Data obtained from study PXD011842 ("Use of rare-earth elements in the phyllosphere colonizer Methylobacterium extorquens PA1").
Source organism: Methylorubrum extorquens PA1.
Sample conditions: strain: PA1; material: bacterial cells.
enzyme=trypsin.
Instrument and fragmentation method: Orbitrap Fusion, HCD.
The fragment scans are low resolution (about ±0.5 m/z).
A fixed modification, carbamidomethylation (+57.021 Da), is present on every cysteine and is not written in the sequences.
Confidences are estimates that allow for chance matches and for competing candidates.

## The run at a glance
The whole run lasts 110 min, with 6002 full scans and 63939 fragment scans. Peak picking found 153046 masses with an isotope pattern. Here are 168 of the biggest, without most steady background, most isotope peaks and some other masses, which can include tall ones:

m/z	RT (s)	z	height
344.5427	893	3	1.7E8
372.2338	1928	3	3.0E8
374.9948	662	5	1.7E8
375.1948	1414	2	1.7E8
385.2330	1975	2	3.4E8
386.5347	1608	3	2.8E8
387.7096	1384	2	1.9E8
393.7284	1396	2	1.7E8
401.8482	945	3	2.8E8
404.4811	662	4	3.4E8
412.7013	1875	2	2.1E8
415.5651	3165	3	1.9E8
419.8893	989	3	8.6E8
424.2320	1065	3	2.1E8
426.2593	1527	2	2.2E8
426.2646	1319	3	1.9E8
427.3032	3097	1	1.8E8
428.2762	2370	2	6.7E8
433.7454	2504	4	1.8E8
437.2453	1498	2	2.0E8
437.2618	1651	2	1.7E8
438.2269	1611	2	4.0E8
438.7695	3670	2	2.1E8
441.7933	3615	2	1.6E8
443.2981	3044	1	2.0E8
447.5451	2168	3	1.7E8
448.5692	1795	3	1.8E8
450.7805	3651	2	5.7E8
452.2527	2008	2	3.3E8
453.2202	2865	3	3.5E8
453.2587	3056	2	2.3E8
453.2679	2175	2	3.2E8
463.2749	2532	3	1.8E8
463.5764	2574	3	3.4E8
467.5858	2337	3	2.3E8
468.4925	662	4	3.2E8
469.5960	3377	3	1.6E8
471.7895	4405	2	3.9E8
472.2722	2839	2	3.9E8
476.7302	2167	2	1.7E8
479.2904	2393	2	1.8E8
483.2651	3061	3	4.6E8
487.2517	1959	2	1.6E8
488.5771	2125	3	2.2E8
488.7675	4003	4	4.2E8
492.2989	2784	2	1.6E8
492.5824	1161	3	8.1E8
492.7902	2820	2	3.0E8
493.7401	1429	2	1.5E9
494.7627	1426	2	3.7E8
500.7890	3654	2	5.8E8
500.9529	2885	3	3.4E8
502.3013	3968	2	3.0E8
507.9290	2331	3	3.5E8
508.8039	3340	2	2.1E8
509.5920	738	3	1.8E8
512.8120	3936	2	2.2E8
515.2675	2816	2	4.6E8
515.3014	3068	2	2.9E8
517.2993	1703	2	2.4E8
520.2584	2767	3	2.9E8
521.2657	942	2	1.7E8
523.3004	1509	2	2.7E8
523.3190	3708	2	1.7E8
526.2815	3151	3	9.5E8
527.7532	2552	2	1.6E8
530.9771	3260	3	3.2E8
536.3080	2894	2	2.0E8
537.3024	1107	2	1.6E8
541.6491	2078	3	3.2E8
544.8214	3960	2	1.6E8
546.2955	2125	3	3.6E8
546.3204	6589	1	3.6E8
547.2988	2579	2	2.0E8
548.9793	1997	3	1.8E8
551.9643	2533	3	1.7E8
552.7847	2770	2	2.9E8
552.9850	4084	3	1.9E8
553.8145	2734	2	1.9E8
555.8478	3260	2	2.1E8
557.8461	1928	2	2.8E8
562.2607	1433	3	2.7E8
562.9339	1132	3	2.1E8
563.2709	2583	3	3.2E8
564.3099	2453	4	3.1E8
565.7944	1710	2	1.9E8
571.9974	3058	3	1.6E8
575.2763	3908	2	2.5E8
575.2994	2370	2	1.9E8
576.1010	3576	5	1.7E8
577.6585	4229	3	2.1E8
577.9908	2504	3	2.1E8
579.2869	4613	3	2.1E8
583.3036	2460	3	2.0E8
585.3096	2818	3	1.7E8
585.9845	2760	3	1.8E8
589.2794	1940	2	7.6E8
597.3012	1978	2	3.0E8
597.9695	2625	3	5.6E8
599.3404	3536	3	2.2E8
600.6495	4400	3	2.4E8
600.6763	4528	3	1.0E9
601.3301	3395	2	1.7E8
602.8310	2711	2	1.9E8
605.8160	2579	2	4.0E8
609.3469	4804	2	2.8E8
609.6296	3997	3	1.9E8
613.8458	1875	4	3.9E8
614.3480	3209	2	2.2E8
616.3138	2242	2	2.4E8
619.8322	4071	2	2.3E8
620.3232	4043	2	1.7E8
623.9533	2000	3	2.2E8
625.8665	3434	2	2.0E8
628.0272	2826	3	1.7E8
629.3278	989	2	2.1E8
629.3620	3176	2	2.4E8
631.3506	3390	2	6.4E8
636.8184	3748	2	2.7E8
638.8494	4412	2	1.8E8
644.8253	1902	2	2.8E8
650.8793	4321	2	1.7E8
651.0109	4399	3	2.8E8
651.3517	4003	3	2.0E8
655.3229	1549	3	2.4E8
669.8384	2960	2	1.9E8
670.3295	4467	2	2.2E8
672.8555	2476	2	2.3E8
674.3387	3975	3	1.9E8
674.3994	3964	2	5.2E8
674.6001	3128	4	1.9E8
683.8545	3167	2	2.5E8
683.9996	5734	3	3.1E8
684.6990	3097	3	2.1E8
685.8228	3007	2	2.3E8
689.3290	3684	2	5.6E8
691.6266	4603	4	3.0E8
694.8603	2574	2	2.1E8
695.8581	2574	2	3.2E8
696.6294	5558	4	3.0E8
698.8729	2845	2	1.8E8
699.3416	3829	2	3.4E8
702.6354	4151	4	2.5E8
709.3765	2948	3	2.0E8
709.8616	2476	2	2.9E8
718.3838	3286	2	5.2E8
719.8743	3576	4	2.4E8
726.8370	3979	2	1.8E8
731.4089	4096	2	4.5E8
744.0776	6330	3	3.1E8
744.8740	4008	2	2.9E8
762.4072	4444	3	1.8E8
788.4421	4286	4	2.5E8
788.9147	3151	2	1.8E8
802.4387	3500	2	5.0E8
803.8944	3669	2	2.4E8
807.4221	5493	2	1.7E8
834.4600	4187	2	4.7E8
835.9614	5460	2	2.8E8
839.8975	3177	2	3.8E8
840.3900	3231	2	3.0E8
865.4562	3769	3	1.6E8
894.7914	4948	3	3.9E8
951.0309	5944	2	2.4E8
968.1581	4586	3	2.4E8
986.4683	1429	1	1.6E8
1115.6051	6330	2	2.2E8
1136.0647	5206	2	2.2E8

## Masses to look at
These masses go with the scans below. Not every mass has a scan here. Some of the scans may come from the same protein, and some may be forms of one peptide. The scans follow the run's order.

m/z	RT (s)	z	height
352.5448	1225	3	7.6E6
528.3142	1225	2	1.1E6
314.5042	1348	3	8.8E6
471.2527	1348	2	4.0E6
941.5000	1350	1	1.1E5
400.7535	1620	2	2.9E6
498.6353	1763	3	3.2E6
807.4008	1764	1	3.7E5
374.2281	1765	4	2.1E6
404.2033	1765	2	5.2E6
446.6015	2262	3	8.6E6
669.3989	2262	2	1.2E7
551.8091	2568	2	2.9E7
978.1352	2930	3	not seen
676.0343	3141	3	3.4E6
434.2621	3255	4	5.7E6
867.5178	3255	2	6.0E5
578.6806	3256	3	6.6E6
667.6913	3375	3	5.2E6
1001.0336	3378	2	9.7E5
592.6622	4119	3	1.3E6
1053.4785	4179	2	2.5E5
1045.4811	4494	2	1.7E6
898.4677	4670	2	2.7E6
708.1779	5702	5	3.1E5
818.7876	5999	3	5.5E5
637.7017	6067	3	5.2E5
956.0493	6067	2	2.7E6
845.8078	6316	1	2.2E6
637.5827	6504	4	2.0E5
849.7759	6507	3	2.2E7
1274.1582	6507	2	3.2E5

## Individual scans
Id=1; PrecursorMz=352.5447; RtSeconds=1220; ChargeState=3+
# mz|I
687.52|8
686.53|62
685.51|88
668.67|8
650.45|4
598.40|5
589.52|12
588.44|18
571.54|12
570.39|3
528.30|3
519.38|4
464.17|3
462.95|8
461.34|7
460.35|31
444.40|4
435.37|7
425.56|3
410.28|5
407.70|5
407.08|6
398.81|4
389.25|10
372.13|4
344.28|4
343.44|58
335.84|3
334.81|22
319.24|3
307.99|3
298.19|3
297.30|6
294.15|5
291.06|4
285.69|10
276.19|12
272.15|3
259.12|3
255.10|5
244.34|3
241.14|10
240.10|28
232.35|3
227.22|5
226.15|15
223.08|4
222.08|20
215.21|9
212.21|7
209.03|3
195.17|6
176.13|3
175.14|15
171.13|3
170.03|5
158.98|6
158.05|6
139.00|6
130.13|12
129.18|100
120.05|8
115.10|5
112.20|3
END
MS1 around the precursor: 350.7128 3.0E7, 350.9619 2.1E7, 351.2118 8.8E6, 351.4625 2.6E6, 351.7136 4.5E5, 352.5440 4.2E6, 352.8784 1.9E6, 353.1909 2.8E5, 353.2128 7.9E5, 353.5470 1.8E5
What each peak is: y(1) +R at 175.14, y(2) +T at 276.19, y(3) +L at 389.25, y(4) +A at 460.35, y(5) +Q at 588.44, y(6) +P at 685.51, y(6)²⁺ at 343.44, y(5)-H2O²⁺ at 285.69, y(8)-H2O²⁺ at 462.95, a(2) at 215.21, y(4) 13C at 461.34
Assignment: IEKPQALTR - high
Source protein: Pyruvate kinase (pyk, A0A1S1P7P5, Methylorubrum extorquens)

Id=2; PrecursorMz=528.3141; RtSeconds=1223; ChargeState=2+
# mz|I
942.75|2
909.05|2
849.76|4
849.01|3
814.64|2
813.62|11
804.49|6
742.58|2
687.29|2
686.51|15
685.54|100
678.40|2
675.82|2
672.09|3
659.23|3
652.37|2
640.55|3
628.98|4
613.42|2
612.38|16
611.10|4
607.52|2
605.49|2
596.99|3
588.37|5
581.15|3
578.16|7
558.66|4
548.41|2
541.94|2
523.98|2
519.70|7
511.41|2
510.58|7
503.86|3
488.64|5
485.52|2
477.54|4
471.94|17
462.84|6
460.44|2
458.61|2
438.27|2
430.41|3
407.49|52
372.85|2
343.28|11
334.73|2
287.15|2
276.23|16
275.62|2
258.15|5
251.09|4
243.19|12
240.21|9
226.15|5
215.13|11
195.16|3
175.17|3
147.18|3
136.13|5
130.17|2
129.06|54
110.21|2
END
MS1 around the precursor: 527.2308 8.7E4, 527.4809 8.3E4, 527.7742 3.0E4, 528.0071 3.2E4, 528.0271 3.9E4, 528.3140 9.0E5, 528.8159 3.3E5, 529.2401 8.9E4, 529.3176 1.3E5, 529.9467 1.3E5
The same neutral mass as scan 1, at another charge and at about the same time. Recurring here: that scan's y(1), y(2), y(4), y(5) and y(6).
What each peak is: y(1) +R at 175.17, y(2) +T at 276.23, y(4) +AL at 460.44, y(5) +Q at 588.37, y(6) +P at 685.54, y(7) +K at 813.62, y(7)²⁺ at 407.49, y(8)²⁺ +E at 471.94, b(2) +IE at 243.19, y(2)-H2O at 258.15, a(2) at 215.13, a(3) at 343.28, y(6) 13C at 686.51, y(7) 13C at 814.64
Assignment: IEKPQALTR - high
Source protein: Pyruvate kinase (pyk, A0A1S1P7P5, Methylorubrum extorquens)

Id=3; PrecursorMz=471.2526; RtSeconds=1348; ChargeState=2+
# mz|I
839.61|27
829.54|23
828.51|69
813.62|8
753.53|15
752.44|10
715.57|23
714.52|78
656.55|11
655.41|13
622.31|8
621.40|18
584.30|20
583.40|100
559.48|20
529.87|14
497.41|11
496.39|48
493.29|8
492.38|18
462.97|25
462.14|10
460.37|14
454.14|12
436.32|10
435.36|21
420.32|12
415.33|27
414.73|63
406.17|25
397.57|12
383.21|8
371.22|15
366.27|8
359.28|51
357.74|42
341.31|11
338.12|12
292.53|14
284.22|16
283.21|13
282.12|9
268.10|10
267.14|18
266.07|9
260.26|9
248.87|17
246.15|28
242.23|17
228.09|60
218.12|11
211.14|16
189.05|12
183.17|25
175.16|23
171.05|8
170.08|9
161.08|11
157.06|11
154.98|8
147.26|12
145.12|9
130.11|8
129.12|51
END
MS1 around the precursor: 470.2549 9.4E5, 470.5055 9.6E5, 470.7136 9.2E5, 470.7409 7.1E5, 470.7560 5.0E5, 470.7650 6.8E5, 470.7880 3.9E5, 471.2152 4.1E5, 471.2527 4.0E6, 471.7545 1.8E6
What each peak is: y(1) +R at 175.16, y(2) +A at 246.15, y(4) +HL at 496.39, y(4)²⁺ at 248.87, y(5) +S at 583.40, y(6) +M at 714.52, y(6)²⁺ at 357.74, y(7) +N at 828.51, y(7)²⁺ at 414.73, b(2) +IN at 228.09, b(2)-NH3 at 211.14, y(3)-H2O or b(3)-H2O at 341.31, y(3) or b(3) at 359.28, y(4) 13C at 497.41, y(5) 13C at 584.30, y(6) 13C at 715.57, y(7) 13C at 829.54
Assignment: INMSHLAR - high
Source protein: Pyruvate kinase (pyk, A0A1S1P7P5, Methylorubrum extorquens)

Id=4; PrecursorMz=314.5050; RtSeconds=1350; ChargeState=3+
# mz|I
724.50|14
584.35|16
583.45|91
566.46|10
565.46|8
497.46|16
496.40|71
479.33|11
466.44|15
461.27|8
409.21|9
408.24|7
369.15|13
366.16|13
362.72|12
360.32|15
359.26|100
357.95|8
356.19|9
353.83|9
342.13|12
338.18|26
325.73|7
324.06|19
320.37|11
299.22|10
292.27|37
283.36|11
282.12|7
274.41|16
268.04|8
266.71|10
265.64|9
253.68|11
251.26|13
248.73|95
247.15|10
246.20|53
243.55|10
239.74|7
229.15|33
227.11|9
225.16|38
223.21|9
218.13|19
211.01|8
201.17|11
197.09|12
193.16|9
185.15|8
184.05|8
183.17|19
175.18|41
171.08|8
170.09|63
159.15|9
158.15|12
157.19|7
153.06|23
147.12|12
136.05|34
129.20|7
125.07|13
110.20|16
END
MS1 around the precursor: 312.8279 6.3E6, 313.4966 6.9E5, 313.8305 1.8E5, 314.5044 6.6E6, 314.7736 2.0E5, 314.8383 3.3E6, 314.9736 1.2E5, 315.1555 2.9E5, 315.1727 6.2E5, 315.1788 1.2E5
Same neutral mass as scan 3, in a different charge state and at about the same time. Shared peaks include scan 3's y(1), y(2), y(4), y(4)²⁺, y(5) and y(6)²⁺.
What each peak is: y(1) +R at 175.18, y(2) +A at 246.20, y(4) +HL at 496.40, y(4)²⁺ at 248.73, y(5) +S at 583.45, y(6)²⁺ +M at 357.95, y(1)-H2O at 157.19, y(1)-NH3 at 158.15, y(2)-NH3 at 229.15, y(4)-H2O²⁺ at 239.74, b(5)-H2O²⁺ or y(5)-H2O²⁺ at 283.36, y(5)²⁺ or b(5)²⁺ at 292.27, b(3) or y(3) at 359.26, imm. H at 110.20, y(4) 13C at 497.46, y(5) 13C at 584.35
Assignment: INMSHLAR - high
Source protein: Pyruvate kinase (pyk, A0A1S1P7P5, Methylorubrum extorquens)

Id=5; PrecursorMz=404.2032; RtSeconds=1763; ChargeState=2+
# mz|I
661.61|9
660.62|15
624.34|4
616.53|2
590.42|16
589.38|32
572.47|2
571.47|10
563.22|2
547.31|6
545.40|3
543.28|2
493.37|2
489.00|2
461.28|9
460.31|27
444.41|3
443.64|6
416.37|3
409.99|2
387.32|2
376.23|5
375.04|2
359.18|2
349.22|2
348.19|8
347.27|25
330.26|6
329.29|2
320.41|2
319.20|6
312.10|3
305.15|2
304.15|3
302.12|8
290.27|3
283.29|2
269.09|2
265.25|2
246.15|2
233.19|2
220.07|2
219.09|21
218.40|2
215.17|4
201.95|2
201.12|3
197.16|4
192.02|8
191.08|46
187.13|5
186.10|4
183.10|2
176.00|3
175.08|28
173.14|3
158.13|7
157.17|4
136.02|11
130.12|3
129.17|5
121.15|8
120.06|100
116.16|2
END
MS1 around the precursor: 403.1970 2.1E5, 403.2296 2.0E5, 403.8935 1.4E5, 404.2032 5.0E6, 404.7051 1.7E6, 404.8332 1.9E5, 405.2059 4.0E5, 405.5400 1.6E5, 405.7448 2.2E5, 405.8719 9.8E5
What each peak is: y(1) +R at 175.08, y(2) +D at 290.27, y(3) +G at 347.27, y(4) +I at 460.31, y(5) +E at 589.38, b(2) +FA at 219.09, b(3) +E at 348.19, y(1)-H2O at 157.17, y(1)-NH3 at 158.13, b(2)-H2O at 201.12, a(2) at 191.08, y(5) 13C at 590.42
Assignment: FAEIGDR - high
Source protein: Pyruvate kinase (pyk, A0A1S1P7P5, Methylorubrum extorquens)

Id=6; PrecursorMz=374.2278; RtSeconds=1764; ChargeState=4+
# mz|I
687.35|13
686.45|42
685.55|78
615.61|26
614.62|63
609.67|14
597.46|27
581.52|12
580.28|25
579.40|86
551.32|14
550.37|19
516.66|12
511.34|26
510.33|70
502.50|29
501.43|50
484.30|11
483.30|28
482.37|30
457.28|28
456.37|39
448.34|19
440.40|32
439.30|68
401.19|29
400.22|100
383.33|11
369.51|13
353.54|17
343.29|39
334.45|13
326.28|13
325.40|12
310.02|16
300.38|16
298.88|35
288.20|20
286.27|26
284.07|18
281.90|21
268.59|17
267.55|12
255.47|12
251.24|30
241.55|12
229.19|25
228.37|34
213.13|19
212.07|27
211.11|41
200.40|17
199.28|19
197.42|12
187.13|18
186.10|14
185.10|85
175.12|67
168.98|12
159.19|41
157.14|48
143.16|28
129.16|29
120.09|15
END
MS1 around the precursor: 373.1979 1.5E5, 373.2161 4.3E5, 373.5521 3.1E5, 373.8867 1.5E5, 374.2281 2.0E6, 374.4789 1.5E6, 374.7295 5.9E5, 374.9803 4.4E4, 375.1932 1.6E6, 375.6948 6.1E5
What each peak is: y(1) +R at 175.12, y(4) +TPK at 501.43, y(4)²⁺ at 251.24, y(5) +L at 614.62, y(6) +A at 685.55, b(2) +AR at 228.37, b(3) +P at 325.40, b(4) +N at 439.30, b(5) +A at 510.33, y(1)-H2O at 157.14, y(2)-NH3 at 286.27, y(3)-NH3 at 383.33, b(6)-H2O at 579.40, y(3) or y(7)²⁺ at 400.22, b(6) or y(5)-NH3 at 597.46, b(5) 13C at 511.34, b(6)-H2O 13C at 580.28, y(5) 13C at 615.61, y(6) 13C at 686.45
Assignment: ARPNASVIALTPKR - high
Source protein: Pyruvate kinase (pyk, A0A1S1P7P5, Methylorubrum extorquens)

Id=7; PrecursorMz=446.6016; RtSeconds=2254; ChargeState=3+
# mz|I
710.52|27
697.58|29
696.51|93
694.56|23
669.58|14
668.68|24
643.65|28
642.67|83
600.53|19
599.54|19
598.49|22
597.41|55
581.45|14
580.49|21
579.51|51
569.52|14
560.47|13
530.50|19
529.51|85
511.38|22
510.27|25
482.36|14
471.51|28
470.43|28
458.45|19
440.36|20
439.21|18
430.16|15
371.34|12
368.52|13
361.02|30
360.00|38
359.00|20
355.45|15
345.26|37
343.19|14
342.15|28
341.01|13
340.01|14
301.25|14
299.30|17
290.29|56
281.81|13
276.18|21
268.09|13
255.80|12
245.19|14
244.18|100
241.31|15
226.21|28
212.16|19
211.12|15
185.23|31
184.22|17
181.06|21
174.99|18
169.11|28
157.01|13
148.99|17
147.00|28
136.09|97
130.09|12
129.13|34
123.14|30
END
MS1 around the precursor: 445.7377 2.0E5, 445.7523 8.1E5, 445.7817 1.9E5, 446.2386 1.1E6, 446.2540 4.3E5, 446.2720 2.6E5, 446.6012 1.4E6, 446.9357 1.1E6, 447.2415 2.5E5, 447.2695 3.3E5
Relative to scan 6, this peptide measures about 156.10 Da lighter. The peaks in common include scan 6's b(4) and b(5). Moved by the same mass: scan 6's y(4) to 345.26 (y(3) here), y(5) to 458.45 (y(4) here), y(6) to 529.51 (y(5) here).
What each peak is: y(1) +K at 147.00, y(2) +P at 244.18, y(3) +T at 345.26, y(4) +L at 458.45, y(5) +A at 529.51, y(6) +I at 642.67, y(7)²⁺ +V at 371.34, b(4) at 439.21, b(5) +A at 510.27, b(5)²⁺ at 255.80, b(6) +S at 597.41, b(6)²⁺ at 299.30, b(7) +V at 696.51, y(1)-H2O at 129.13, b(6)-H2O²⁺ at 290.29, y(5) 13C at 530.50, b(6) 13C at 598.49, y(6) 13C at 643.65, b(7) 13C at 697.58
Assignment: ARPNASVIALTPK - high
Source protein: Pyruvate kinase (pyk, A0A1S1P7P5, Methylorubrum extorquens)

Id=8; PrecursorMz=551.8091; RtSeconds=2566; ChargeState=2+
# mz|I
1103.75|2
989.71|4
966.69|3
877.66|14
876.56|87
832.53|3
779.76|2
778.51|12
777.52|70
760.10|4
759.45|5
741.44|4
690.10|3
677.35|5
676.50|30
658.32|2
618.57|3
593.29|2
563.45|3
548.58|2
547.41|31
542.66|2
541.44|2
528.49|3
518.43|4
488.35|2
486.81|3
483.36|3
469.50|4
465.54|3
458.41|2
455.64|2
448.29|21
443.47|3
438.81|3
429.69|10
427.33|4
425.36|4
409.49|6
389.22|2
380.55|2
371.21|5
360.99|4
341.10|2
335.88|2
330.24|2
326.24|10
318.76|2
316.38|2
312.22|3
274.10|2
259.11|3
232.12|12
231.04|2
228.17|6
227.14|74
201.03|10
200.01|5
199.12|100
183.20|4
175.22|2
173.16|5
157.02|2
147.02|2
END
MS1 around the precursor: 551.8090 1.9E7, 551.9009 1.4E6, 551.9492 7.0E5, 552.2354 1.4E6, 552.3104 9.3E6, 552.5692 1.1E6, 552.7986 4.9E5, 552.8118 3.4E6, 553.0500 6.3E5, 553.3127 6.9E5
What each peak is: y(1) +R at 175.22, y(2) +G at 232.12, y(4) +SE at 448.29, y(5) +V at 547.41, y(6) +E at 676.50, y(7) +T at 777.52, y(8) +V at 876.56, y(8)²⁺ at 438.81, y(9) +I at 989.71, b(2) +LI at 227.14, b(3) +V at 326.24, b(4) +T at 427.33, y(6)-H2O at 658.32, y(7)-H2O at 759.45, y(8)-H2O²⁺ at 429.69, b(4)-H2O at 409.49, a(2) at 199.12, y(5) 13C at 548.58, y(6) 13C at 677.35, y(7) 13C at 778.51, y(8) 13C at 877.66
Assignment: LIVTEVSEGR - high
Source protein: Pyruvate kinase (pyk, A0A1S1P7P5, Methylorubrum extorquens)

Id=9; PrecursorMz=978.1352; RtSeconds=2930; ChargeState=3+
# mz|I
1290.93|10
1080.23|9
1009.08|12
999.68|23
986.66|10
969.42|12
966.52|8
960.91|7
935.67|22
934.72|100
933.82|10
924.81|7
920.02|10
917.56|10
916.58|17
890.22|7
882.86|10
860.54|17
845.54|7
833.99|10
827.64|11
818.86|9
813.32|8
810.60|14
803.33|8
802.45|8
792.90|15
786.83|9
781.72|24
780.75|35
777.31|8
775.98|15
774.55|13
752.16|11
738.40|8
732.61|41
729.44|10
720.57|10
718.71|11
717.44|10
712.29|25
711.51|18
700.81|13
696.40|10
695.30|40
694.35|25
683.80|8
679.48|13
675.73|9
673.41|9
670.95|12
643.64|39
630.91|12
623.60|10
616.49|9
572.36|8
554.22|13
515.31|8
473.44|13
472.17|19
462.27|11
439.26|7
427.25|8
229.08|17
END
What each peak is: y(6) at 616.49, y(7) +T at 717.44, y(8) +G at 774.55, y(9) +A at 845.54, y(10) +A at 916.58, y(21)²⁺ at 999.68, b(5) at 515.31, b(7) +PA at 683.80, b(20)²⁺ at 1009.08, b(20)³⁺ at 673.41, b(22)²⁺ +AA at 1080.23, b(8)-H2O at 802.45
Assignment: TGDKIPAHDPGLSPLGTDDEAAGTPADASR - fairly high
Source protein: Uncharacterized protein (BK022_06340, A0A1S1P9Q1, Methylorubrum extorquens)

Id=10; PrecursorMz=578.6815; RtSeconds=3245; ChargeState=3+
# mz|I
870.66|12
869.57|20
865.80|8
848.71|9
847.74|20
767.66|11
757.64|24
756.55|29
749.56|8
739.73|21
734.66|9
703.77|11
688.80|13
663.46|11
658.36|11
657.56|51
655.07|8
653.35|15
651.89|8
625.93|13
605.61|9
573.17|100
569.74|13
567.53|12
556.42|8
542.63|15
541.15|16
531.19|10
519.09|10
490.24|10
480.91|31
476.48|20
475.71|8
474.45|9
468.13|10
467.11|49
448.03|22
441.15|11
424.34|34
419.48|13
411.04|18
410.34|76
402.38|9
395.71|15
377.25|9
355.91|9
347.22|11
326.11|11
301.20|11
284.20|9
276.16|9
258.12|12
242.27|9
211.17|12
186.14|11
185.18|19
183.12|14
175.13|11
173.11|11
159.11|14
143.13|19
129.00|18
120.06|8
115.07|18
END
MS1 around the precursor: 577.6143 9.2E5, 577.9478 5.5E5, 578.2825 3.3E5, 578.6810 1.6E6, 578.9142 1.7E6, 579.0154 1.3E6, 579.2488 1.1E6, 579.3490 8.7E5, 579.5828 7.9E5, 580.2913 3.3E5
What each peak is: y(5) at 542.63, y(6) +D at 657.56, y(7) +V at 756.55, y(8) +L at 869.57, y(13)²⁺ at 703.77, y(14)²⁺ +K at 767.66, b(8) at 865.80, b(9)²⁺ +L at 490.24, b(2)-H2O at 183.12, b(7)-H2O at 734.66, b(8)-H2O²⁺ at 424.34, b(9)-H2O²⁺ at 480.91, y(3) or a(3) at 301.20, precursor-H2O³⁺ at 573.17, y(6) 13C at 658.36, y(8) 13C at 870.66
Assignment: EAKRPIGILVDLQGPK - high
Source protein: Pyruvate kinase (pyk, A0A1S1P7P5, Methylorubrum extorquens)

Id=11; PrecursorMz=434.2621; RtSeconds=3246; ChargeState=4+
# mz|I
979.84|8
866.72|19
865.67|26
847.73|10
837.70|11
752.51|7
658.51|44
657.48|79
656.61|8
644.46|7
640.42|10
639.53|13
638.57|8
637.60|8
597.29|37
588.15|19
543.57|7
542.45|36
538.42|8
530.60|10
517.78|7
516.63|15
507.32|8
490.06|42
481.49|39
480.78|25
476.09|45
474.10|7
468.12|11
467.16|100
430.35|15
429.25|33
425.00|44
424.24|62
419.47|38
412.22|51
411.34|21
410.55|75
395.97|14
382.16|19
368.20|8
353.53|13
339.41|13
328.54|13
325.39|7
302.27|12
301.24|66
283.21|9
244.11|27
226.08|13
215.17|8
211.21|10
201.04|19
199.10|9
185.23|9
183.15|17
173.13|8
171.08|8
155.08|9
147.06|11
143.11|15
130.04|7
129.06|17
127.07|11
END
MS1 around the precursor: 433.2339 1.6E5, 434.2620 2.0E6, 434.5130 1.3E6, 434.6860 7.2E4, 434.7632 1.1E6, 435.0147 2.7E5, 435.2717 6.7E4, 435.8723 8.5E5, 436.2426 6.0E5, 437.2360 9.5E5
Same neutral mass as scan 10, at another charge and at about the same time. Shared peaks include that scan's b(8), b(9)²⁺, y(5) and y(6).
What each peak is: y(1) +K at 147.06, y(2) +P at 244.11, y(3) +G at 301.24, y(4) +Q at 429.25, y(4)²⁺ at 215.17, y(5) +L at 542.45, y(6) +D at 657.48, b(2) +EA at 201.04, b(7) at 752.51, b(8) +I at 865.67, b(9)²⁺ +L at 490.06, b(11)²⁺ +VD at 597.29, y(1)-H2O at 129.06, b(2)-H2O at 183.15, b(11)-H2O²⁺ at 588.15, b(12)-H2O²⁺ at 644.46, a(2) at 173.13, y(5) 13C at 543.57, y(6) 13C at 658.51, b(8) 13C at 866.72
Assignment: EAKRPIGILVDLQGPK - high
Source protein: Pyruvate kinase (pyk, A0A1S1P7P5, Methylorubrum extorquens)

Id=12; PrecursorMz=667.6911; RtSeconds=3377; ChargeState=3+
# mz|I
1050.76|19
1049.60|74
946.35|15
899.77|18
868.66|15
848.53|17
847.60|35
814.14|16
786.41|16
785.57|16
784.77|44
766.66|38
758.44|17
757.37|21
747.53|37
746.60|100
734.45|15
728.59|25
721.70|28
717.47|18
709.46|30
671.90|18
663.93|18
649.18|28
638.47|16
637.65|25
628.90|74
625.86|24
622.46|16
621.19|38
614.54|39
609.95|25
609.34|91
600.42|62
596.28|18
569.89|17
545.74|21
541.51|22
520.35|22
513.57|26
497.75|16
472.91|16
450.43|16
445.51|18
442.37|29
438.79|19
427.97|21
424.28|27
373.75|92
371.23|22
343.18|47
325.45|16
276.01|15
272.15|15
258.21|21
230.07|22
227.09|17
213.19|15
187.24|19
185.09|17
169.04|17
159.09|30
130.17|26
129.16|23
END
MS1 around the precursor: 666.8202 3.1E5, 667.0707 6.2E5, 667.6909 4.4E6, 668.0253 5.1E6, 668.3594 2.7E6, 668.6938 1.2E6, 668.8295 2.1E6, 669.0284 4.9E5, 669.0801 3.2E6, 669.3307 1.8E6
What each peak is: y(4) at 520.35, y(6) +PE at 746.60, y(6)²⁺ at 373.75, y(7) +T at 847.60, y(9) +SD at 1049.60, y(11)²⁺ +PA at 609.34, b(3) +TKI at 343.18, b(4) +V at 442.37, b(5) +A at 513.57, b(6) +T at 614.54, b(8) +LG at 784.77, y(1)-H2O at 129.16, y(2)-H2O at 258.21, y(6)-H2O at 728.59, b(8)-H2O at 766.66, b(3)-H2O or y(5)²⁺ at 325.45, y(6) 13C at 747.53, b(8) 13C at 785.57, y(7) 13C at 848.53, y(9) 13C at 1050.76
Assignment: TKIVATLGPASDTPEMIEK - high
Source protein: Pyruvate kinase (pyk, A0A1S1P7P5, Methylorubrum extorquens)

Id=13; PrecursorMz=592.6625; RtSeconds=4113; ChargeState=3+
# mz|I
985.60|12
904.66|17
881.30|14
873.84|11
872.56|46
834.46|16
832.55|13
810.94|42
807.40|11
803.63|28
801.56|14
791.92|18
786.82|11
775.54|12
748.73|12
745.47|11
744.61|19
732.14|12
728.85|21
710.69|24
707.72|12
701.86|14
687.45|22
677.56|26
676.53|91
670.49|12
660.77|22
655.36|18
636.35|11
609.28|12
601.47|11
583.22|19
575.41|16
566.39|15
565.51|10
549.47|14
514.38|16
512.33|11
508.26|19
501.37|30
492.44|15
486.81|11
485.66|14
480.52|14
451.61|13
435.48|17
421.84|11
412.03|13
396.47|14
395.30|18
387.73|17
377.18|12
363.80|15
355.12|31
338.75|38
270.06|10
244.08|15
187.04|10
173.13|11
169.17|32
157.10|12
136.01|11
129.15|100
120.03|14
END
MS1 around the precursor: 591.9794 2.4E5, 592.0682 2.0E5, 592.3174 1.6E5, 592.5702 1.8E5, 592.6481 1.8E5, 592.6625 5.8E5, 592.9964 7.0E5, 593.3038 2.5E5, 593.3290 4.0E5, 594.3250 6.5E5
What each peak is: y(3) +TEK at 377.18, y(4) +M at 508.26, y(6) +PA at 676.53, y(6)²⁺ at 338.75, y(7) +V at 775.54, y(8) +P at 872.56, y(9) +L at 985.60, y(13)²⁺ at 710.69, y(15)²⁺ +SL at 810.94, b(2) +GV at 157.10, b(3) +S at 244.08, b(9) at 904.66, b(10)²⁺ +P at 501.37, a(2) or y(1)-H2O at 129.15, y(6) 13C at 677.56
Assignment: GVSLPHTVLPVPAMTEK - high
Source protein: Pyruvate kinase (pyk, A0A1S1P7P5, Methylorubrum extorquens)

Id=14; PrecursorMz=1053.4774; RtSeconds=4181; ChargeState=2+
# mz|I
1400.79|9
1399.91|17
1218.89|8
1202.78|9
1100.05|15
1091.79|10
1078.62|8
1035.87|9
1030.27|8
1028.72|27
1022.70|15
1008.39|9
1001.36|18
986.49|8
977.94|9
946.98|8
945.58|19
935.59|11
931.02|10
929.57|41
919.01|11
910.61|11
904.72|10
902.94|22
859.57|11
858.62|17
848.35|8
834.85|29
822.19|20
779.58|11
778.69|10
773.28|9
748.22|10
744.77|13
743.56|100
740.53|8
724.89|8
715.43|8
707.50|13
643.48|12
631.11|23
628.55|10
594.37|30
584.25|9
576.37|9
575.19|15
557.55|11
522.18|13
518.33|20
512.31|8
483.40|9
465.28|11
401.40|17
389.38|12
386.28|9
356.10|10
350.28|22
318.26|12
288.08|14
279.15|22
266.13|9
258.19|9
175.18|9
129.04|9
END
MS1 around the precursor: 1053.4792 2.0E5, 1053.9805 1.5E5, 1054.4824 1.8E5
What each peak is: y(1) +R at 175.18, y(3) +LT at 389.38, y(4) +E at 518.33, y(7) +PAG at 743.56, y(8) +D at 858.62, y(9) +A at 929.57, y(10) +V at 1028.72, y(14) at 1399.91, b(2) +M(+15.99)M at 279.15, b(3) +A at 350.28, b(4) +D at 465.28, b(5) +E at 594.37, b(6) +I at 707.50, b(10) at 1078.62, y(8) 13C at 859.57, y(14) 13C at 1400.79
Assignment: M(+15.99)MADEIANDAVADPAGELTR - medium / MM(+15.99)ADEIANDAVADPAGELTR - very low
Source protein: DUF465 domain-containing protein (TK0001_3974, A0A2N9ATD1, Methylorubrum extorquens)

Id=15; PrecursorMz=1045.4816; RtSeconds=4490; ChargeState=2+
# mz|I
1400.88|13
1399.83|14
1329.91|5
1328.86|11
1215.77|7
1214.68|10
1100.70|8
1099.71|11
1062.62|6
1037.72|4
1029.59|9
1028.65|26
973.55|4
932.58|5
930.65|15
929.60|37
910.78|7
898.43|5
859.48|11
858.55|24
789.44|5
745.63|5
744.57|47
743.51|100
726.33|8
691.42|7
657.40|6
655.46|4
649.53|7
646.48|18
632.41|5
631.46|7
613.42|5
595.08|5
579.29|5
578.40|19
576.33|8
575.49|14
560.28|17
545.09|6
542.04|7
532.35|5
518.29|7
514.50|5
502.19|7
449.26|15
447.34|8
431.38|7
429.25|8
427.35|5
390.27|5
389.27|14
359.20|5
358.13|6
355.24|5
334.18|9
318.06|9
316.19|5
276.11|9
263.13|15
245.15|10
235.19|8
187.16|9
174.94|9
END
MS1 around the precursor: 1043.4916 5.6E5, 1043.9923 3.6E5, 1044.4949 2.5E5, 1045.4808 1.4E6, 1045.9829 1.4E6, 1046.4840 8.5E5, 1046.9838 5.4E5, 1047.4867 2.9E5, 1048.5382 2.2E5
What each peak is: y(3) +LTR at 389.27, y(4) +E at 518.29, y(5) +G at 575.49, y(6) +A at 646.48, y(7) +P at 743.51, y(8) +D at 858.55, y(9) +A at 929.60, y(10) +V at 1028.65, y(11) +A at 1099.71, y(12) +D at 1214.68, y(13) +N at 1328.86, y(14) +A at 1399.83, b(2) +MM at 263.13, b(3) +A at 334.18, b(4) +D at 449.26, b(5) +E at 578.40, b(6) +I at 691.42, b(10) at 1062.62, b(2)-H2O at 245.15, b(3)-H2O at 316.19, b(4)-H2O at 431.38, b(5)-H2O at 560.28, b(9)-H2O at 973.55, a(2) at 235.19, b(5) 13C at 579.29, y(7) 13C at 744.57, y(9) 13C at 930.65, y(10) 13C at 1029.59, y(11) 13C at 1100.70, y(12) 13C at 1215.77, y(13) 13C at 1329.91, y(14) 13C at 1400.88
Assignment: MMADEIANDAVADPAGELTR - high
Source protein: DUF465 domain-containing protein (TK0001_3974, A0A2N9ATD1, Methylorubrum extorquens)

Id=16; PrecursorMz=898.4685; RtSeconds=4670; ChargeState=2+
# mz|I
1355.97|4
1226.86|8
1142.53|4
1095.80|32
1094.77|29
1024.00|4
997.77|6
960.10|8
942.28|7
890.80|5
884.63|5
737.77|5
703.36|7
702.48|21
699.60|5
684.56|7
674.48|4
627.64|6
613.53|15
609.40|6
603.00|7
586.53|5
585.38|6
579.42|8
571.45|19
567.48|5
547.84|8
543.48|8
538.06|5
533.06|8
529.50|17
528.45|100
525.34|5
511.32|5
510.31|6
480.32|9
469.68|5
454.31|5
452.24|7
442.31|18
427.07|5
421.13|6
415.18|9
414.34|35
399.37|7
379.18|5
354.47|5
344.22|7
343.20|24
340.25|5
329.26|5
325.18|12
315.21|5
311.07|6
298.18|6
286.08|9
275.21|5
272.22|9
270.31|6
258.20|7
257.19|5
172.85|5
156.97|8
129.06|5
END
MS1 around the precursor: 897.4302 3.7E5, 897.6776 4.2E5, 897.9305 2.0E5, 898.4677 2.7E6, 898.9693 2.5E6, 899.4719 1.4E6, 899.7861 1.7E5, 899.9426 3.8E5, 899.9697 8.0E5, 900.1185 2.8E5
What each peak is: y(2) +QK at 275.21, y(5) +PGV at 528.45, y(6) +V at 627.64, y(9) +LEQ at 997.77, y(10) +P at 1094.77, y(10)²⁺ at 547.84, y(11)²⁺ +M at 613.53, b(3) +GDL at 286.08, b(4) +G at 343.20, b(5) +V at 442.31, b(6) +E at 571.45, b(7) +M at 702.48, y(2)-H2O at 257.19, y(6)-H2O at 609.40, b(4)-H2O at 325.18, b(7)-H2O at 684.56, a(4) at 315.21, a(6) at 543.48, a(7) at 674.48, a(5) or y(4)-NH3 at 414.34, y(5) 13C at 529.50, b(7) 13C at 703.36
Assignment: GDLGVEMPLEQVPGVQK - high
Source protein: Pyruvate kinase (pyk, A0A1S1P7P5, Methylorubrum extorquens)

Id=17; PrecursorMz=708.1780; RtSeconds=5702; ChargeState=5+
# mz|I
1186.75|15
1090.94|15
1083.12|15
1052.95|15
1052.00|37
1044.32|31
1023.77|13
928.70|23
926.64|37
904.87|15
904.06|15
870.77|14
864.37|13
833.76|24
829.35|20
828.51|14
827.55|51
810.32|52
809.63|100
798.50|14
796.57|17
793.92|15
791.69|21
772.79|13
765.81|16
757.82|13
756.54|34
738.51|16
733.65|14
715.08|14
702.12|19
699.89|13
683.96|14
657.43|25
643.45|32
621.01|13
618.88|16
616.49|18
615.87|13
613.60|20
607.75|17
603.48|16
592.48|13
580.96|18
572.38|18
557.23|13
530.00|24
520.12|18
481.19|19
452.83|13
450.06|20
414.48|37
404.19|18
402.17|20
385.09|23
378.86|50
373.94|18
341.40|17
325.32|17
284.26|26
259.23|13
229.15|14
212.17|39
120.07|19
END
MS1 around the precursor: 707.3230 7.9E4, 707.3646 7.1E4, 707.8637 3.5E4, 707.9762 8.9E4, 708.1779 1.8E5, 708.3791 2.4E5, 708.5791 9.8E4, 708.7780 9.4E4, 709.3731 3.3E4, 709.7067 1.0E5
What each peak is: no ion series assigned
Assignment: no reliable match

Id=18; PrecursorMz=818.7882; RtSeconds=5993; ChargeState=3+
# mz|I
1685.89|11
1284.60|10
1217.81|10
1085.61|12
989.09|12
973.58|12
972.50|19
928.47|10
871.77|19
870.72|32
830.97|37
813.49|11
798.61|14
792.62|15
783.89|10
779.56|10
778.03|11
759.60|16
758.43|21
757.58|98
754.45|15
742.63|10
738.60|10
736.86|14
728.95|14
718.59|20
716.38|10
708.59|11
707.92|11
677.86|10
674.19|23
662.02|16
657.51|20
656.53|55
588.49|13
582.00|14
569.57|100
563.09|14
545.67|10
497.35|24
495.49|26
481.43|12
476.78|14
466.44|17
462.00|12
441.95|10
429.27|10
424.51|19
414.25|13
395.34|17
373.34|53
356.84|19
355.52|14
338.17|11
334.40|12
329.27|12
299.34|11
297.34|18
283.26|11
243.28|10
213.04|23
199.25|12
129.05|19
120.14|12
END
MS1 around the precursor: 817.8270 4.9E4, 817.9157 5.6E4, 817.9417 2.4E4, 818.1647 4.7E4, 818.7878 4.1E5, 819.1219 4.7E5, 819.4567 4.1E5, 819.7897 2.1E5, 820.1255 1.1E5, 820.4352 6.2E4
What each peak is: y(3) +PTR at 373.34, y(5) +PV at 569.57, y(6) +S at 656.53, y(7) +T at 757.58, y(8) +I at 870.72, y(11) +ESM at 1217.81, b(3) +LGK at 299.34, b(5) +PV at 495.49, b(10)²⁺ at 497.35, b(11)²⁺ +M at 563.09, b(14)-H2O²⁺ at 718.59, y(6) 13C at 657.51, y(7) 13C at 758.43, y(8) 13C at 871.77
Assignment: LGKPVVVATQMLESMITSPVPTR - high
Source protein: Pyruvate kinase (pyk, A0A1S1P7P5, Methylorubrum extorquens)

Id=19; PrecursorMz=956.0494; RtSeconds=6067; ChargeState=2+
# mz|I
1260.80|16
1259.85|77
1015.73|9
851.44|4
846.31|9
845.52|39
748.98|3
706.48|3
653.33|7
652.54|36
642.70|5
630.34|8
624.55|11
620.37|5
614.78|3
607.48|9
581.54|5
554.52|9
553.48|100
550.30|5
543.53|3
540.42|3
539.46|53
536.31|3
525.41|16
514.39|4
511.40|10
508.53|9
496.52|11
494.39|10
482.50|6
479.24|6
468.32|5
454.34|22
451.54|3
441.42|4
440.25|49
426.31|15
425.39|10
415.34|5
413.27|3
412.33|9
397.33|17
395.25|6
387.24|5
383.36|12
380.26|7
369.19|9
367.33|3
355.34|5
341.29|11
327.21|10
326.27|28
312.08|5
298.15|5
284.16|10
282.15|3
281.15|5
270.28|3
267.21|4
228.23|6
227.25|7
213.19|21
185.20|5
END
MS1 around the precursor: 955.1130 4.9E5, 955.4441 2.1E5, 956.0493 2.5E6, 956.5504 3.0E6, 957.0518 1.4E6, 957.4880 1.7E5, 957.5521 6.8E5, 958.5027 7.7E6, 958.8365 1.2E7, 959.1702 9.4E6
What each peak is: y(5) at 620.37, y(8) +PGA at 845.52, y(10) +GI at 1015.73, y(10)²⁺ at 508.53, y(12) +PF at 1259.85, y(12)²⁺ at 630.34, b(2) +VI at 213.19, b(3) +I at 326.27, b(4) +V at 425.39, b(5) +A at 496.52, b(6) +G at 553.48, b(7) +V at 652.54, y(3)-H2O at 387.24, a(2) at 185.20, a(4) at 397.33, a(5) at 468.32, a(6) at 525.41, a(7) at 624.55, b(6) 13C at 554.52, y(12) 13C at 1260.80
Assignment: VIIVAGVPFGIPGATNMVR - high
Source protein: Pyruvate kinase (pyk, A0A1S1P7P5, Methylorubrum extorquens)

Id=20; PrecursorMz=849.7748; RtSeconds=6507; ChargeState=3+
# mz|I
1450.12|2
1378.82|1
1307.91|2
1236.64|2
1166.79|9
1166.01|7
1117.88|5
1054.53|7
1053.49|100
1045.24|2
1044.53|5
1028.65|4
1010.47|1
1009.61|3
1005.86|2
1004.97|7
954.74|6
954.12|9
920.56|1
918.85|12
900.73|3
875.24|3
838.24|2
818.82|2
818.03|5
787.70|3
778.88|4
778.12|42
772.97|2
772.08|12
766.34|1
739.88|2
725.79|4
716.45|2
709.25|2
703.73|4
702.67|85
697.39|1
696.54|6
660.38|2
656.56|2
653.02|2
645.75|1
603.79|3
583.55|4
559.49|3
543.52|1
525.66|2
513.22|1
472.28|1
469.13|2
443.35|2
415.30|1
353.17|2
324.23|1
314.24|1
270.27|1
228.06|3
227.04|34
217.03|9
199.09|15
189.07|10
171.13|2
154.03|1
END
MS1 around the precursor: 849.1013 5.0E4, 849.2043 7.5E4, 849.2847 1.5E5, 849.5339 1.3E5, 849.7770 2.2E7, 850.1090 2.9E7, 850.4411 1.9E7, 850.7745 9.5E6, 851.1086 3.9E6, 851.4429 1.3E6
What each peak is: y(5) at 559.49, y(7) +VE at 787.70, y(8) +I at 900.73, y(9) +Q at 1028.65, y(10)²⁺ +H at 583.55, y(11) +A at 1236.64, y(12) +A at 1307.91, y(13) +A at 1378.82, y(14)²⁺ +A at 725.79, y(17)²⁺ +DAI at 875.24, y(18)²⁺ +S at 918.85, y(19)²⁺ +A at 954.12, y(20)²⁺ +T at 1004.97, y(21)²⁺ +P at 1053.49, y(21)³⁺ at 702.67, y(22)²⁺ +E at 1117.88, y(23)²⁺ +P at 1166.01, y(23)³⁺ at 778.12, b(2) +SE at 217.03, b(4) +PE at 443.35, y(14)-H2O²⁺ at 716.45, y(23)-H2O³⁺ at 772.08, b(2)-H2O at 199.09, a(2) at 189.07
Assignment: SEPEPTASDAIAAAAHQIVEALSLR - high
Source protein: Pyruvate kinase (pyk, A0A1S1P7P5, Methylorubrum extorquens)

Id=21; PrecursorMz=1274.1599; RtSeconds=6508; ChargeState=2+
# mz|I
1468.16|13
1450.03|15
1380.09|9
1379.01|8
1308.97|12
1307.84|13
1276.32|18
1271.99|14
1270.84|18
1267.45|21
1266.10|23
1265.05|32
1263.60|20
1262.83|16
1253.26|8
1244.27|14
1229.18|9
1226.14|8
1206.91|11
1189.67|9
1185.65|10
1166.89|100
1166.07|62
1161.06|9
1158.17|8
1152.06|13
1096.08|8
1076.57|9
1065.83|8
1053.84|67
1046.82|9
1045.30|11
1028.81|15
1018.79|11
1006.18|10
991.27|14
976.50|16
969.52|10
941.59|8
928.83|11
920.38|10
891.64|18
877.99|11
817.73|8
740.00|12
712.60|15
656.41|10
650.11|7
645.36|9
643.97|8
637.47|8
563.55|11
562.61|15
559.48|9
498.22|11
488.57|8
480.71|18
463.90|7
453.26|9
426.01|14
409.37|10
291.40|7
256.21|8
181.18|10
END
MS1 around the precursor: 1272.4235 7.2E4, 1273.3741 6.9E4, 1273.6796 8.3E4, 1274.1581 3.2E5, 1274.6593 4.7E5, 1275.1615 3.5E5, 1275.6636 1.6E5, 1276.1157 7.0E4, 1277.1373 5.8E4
Same neutral mass as scan 20, in a different charge state and at about the same time. Shared peaks include scan 20's y(5), y(9), y(12) and y(13).
What each peak is: y(4) at 488.57, y(5) +A at 559.48, y(9) at 1028.81, y(10) +H at 1166.07, y(12) +AA at 1307.84, y(13) +A at 1379.01, y(14) +A at 1450.03, y(16)²⁺ +AI at 817.73, b(7) at 712.60, precursor-H2O²⁺ at 1265.05, y(12) 13C at 1308.97
Assignment: SEPEPTASDAIAAAAHQIVEALSLR - fairly high
Source protein: Pyruvate kinase (pyk, A0A1S1P7P5, Methylorubrum extorquens)

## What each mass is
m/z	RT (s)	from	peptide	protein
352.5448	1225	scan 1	IEKPQALTR	pyk
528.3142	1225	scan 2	IEKPQALTR	pyk
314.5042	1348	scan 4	INMSHLAR	pyk
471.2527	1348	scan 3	INMSHLAR	pyk
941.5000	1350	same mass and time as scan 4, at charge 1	INMSHLAR	pyk
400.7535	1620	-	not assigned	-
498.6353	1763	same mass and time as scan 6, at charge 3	ARPNASVIALTPKR	pyk
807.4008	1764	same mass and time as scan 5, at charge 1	FAEIGDR	pyk
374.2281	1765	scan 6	ARPNASVIALTPKR	pyk
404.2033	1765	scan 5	FAEIGDR	pyk
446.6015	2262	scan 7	ARPNASVIALTPK	pyk
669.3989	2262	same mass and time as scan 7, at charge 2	ARPNASVIALTPK	pyk
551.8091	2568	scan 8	LIVTEVSEGR	pyk
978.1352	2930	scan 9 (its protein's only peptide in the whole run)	TGDKIPAHDPGLSPLGTDDEAAGTPADASR	Uncharacterized protein (A0A1S1P9Q1) (rests on one peptide)
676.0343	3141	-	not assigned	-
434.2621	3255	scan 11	EAKRPIGILVDLQGPK	pyk
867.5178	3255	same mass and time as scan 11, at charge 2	EAKRPIGILVDLQGPK	pyk
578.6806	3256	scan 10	EAKRPIGILVDLQGPK	pyk
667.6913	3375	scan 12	TKIVATLGPASDTPEMIEK	pyk
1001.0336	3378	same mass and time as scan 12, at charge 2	TKIVATLGPASDTPEMIEK	pyk
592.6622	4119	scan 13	GVSLPHTVLPVPAMTEK	pyk
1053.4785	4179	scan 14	M(+15.99)MADEIANDAVADPAGELTR (site uncertain)	DUF465 domain-containing protein (A0A2N9ATD1)
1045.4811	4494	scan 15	MMADEIANDAVADPAGELTR	DUF465 domain-containing protein (A0A2N9ATD1)
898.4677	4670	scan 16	GDLGVEMPLEQVPGVQK	pyk
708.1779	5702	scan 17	not assigned	-
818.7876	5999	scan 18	LGKPVVVATQMLESMITSPVPTR	pyk
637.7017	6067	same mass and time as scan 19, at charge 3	VIIVAGVPFGIPGATNMVR	pyk
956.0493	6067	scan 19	VIIVAGVPFGIPGATNMVR	pyk
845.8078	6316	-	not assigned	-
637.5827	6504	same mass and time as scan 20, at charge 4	SEPEPTASDAIAAAAHQIVEALSLR	pyk
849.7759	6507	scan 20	SEPEPTASDAIAAAAHQIVEALSLR	pyk
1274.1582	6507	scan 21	SEPEPTASDAIAAAAHQIVEALSLR	pyk

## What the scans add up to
- Scans 1, 2, 3, 4, 5, 6, 7, 8, 10, 11, 12, 13, 16, 18, 19, 20 and 21: 13 peptides of Pyruvate kinase (pyk, A0A1S1P7P5, Methylorubrum extorquens). These scans cover residues 7-25, 36-43, 59-74, 133-142, 158-174, 218-226, 242-258, 267-289, 347-371, 389-402 and 441-466 of its 478 residues.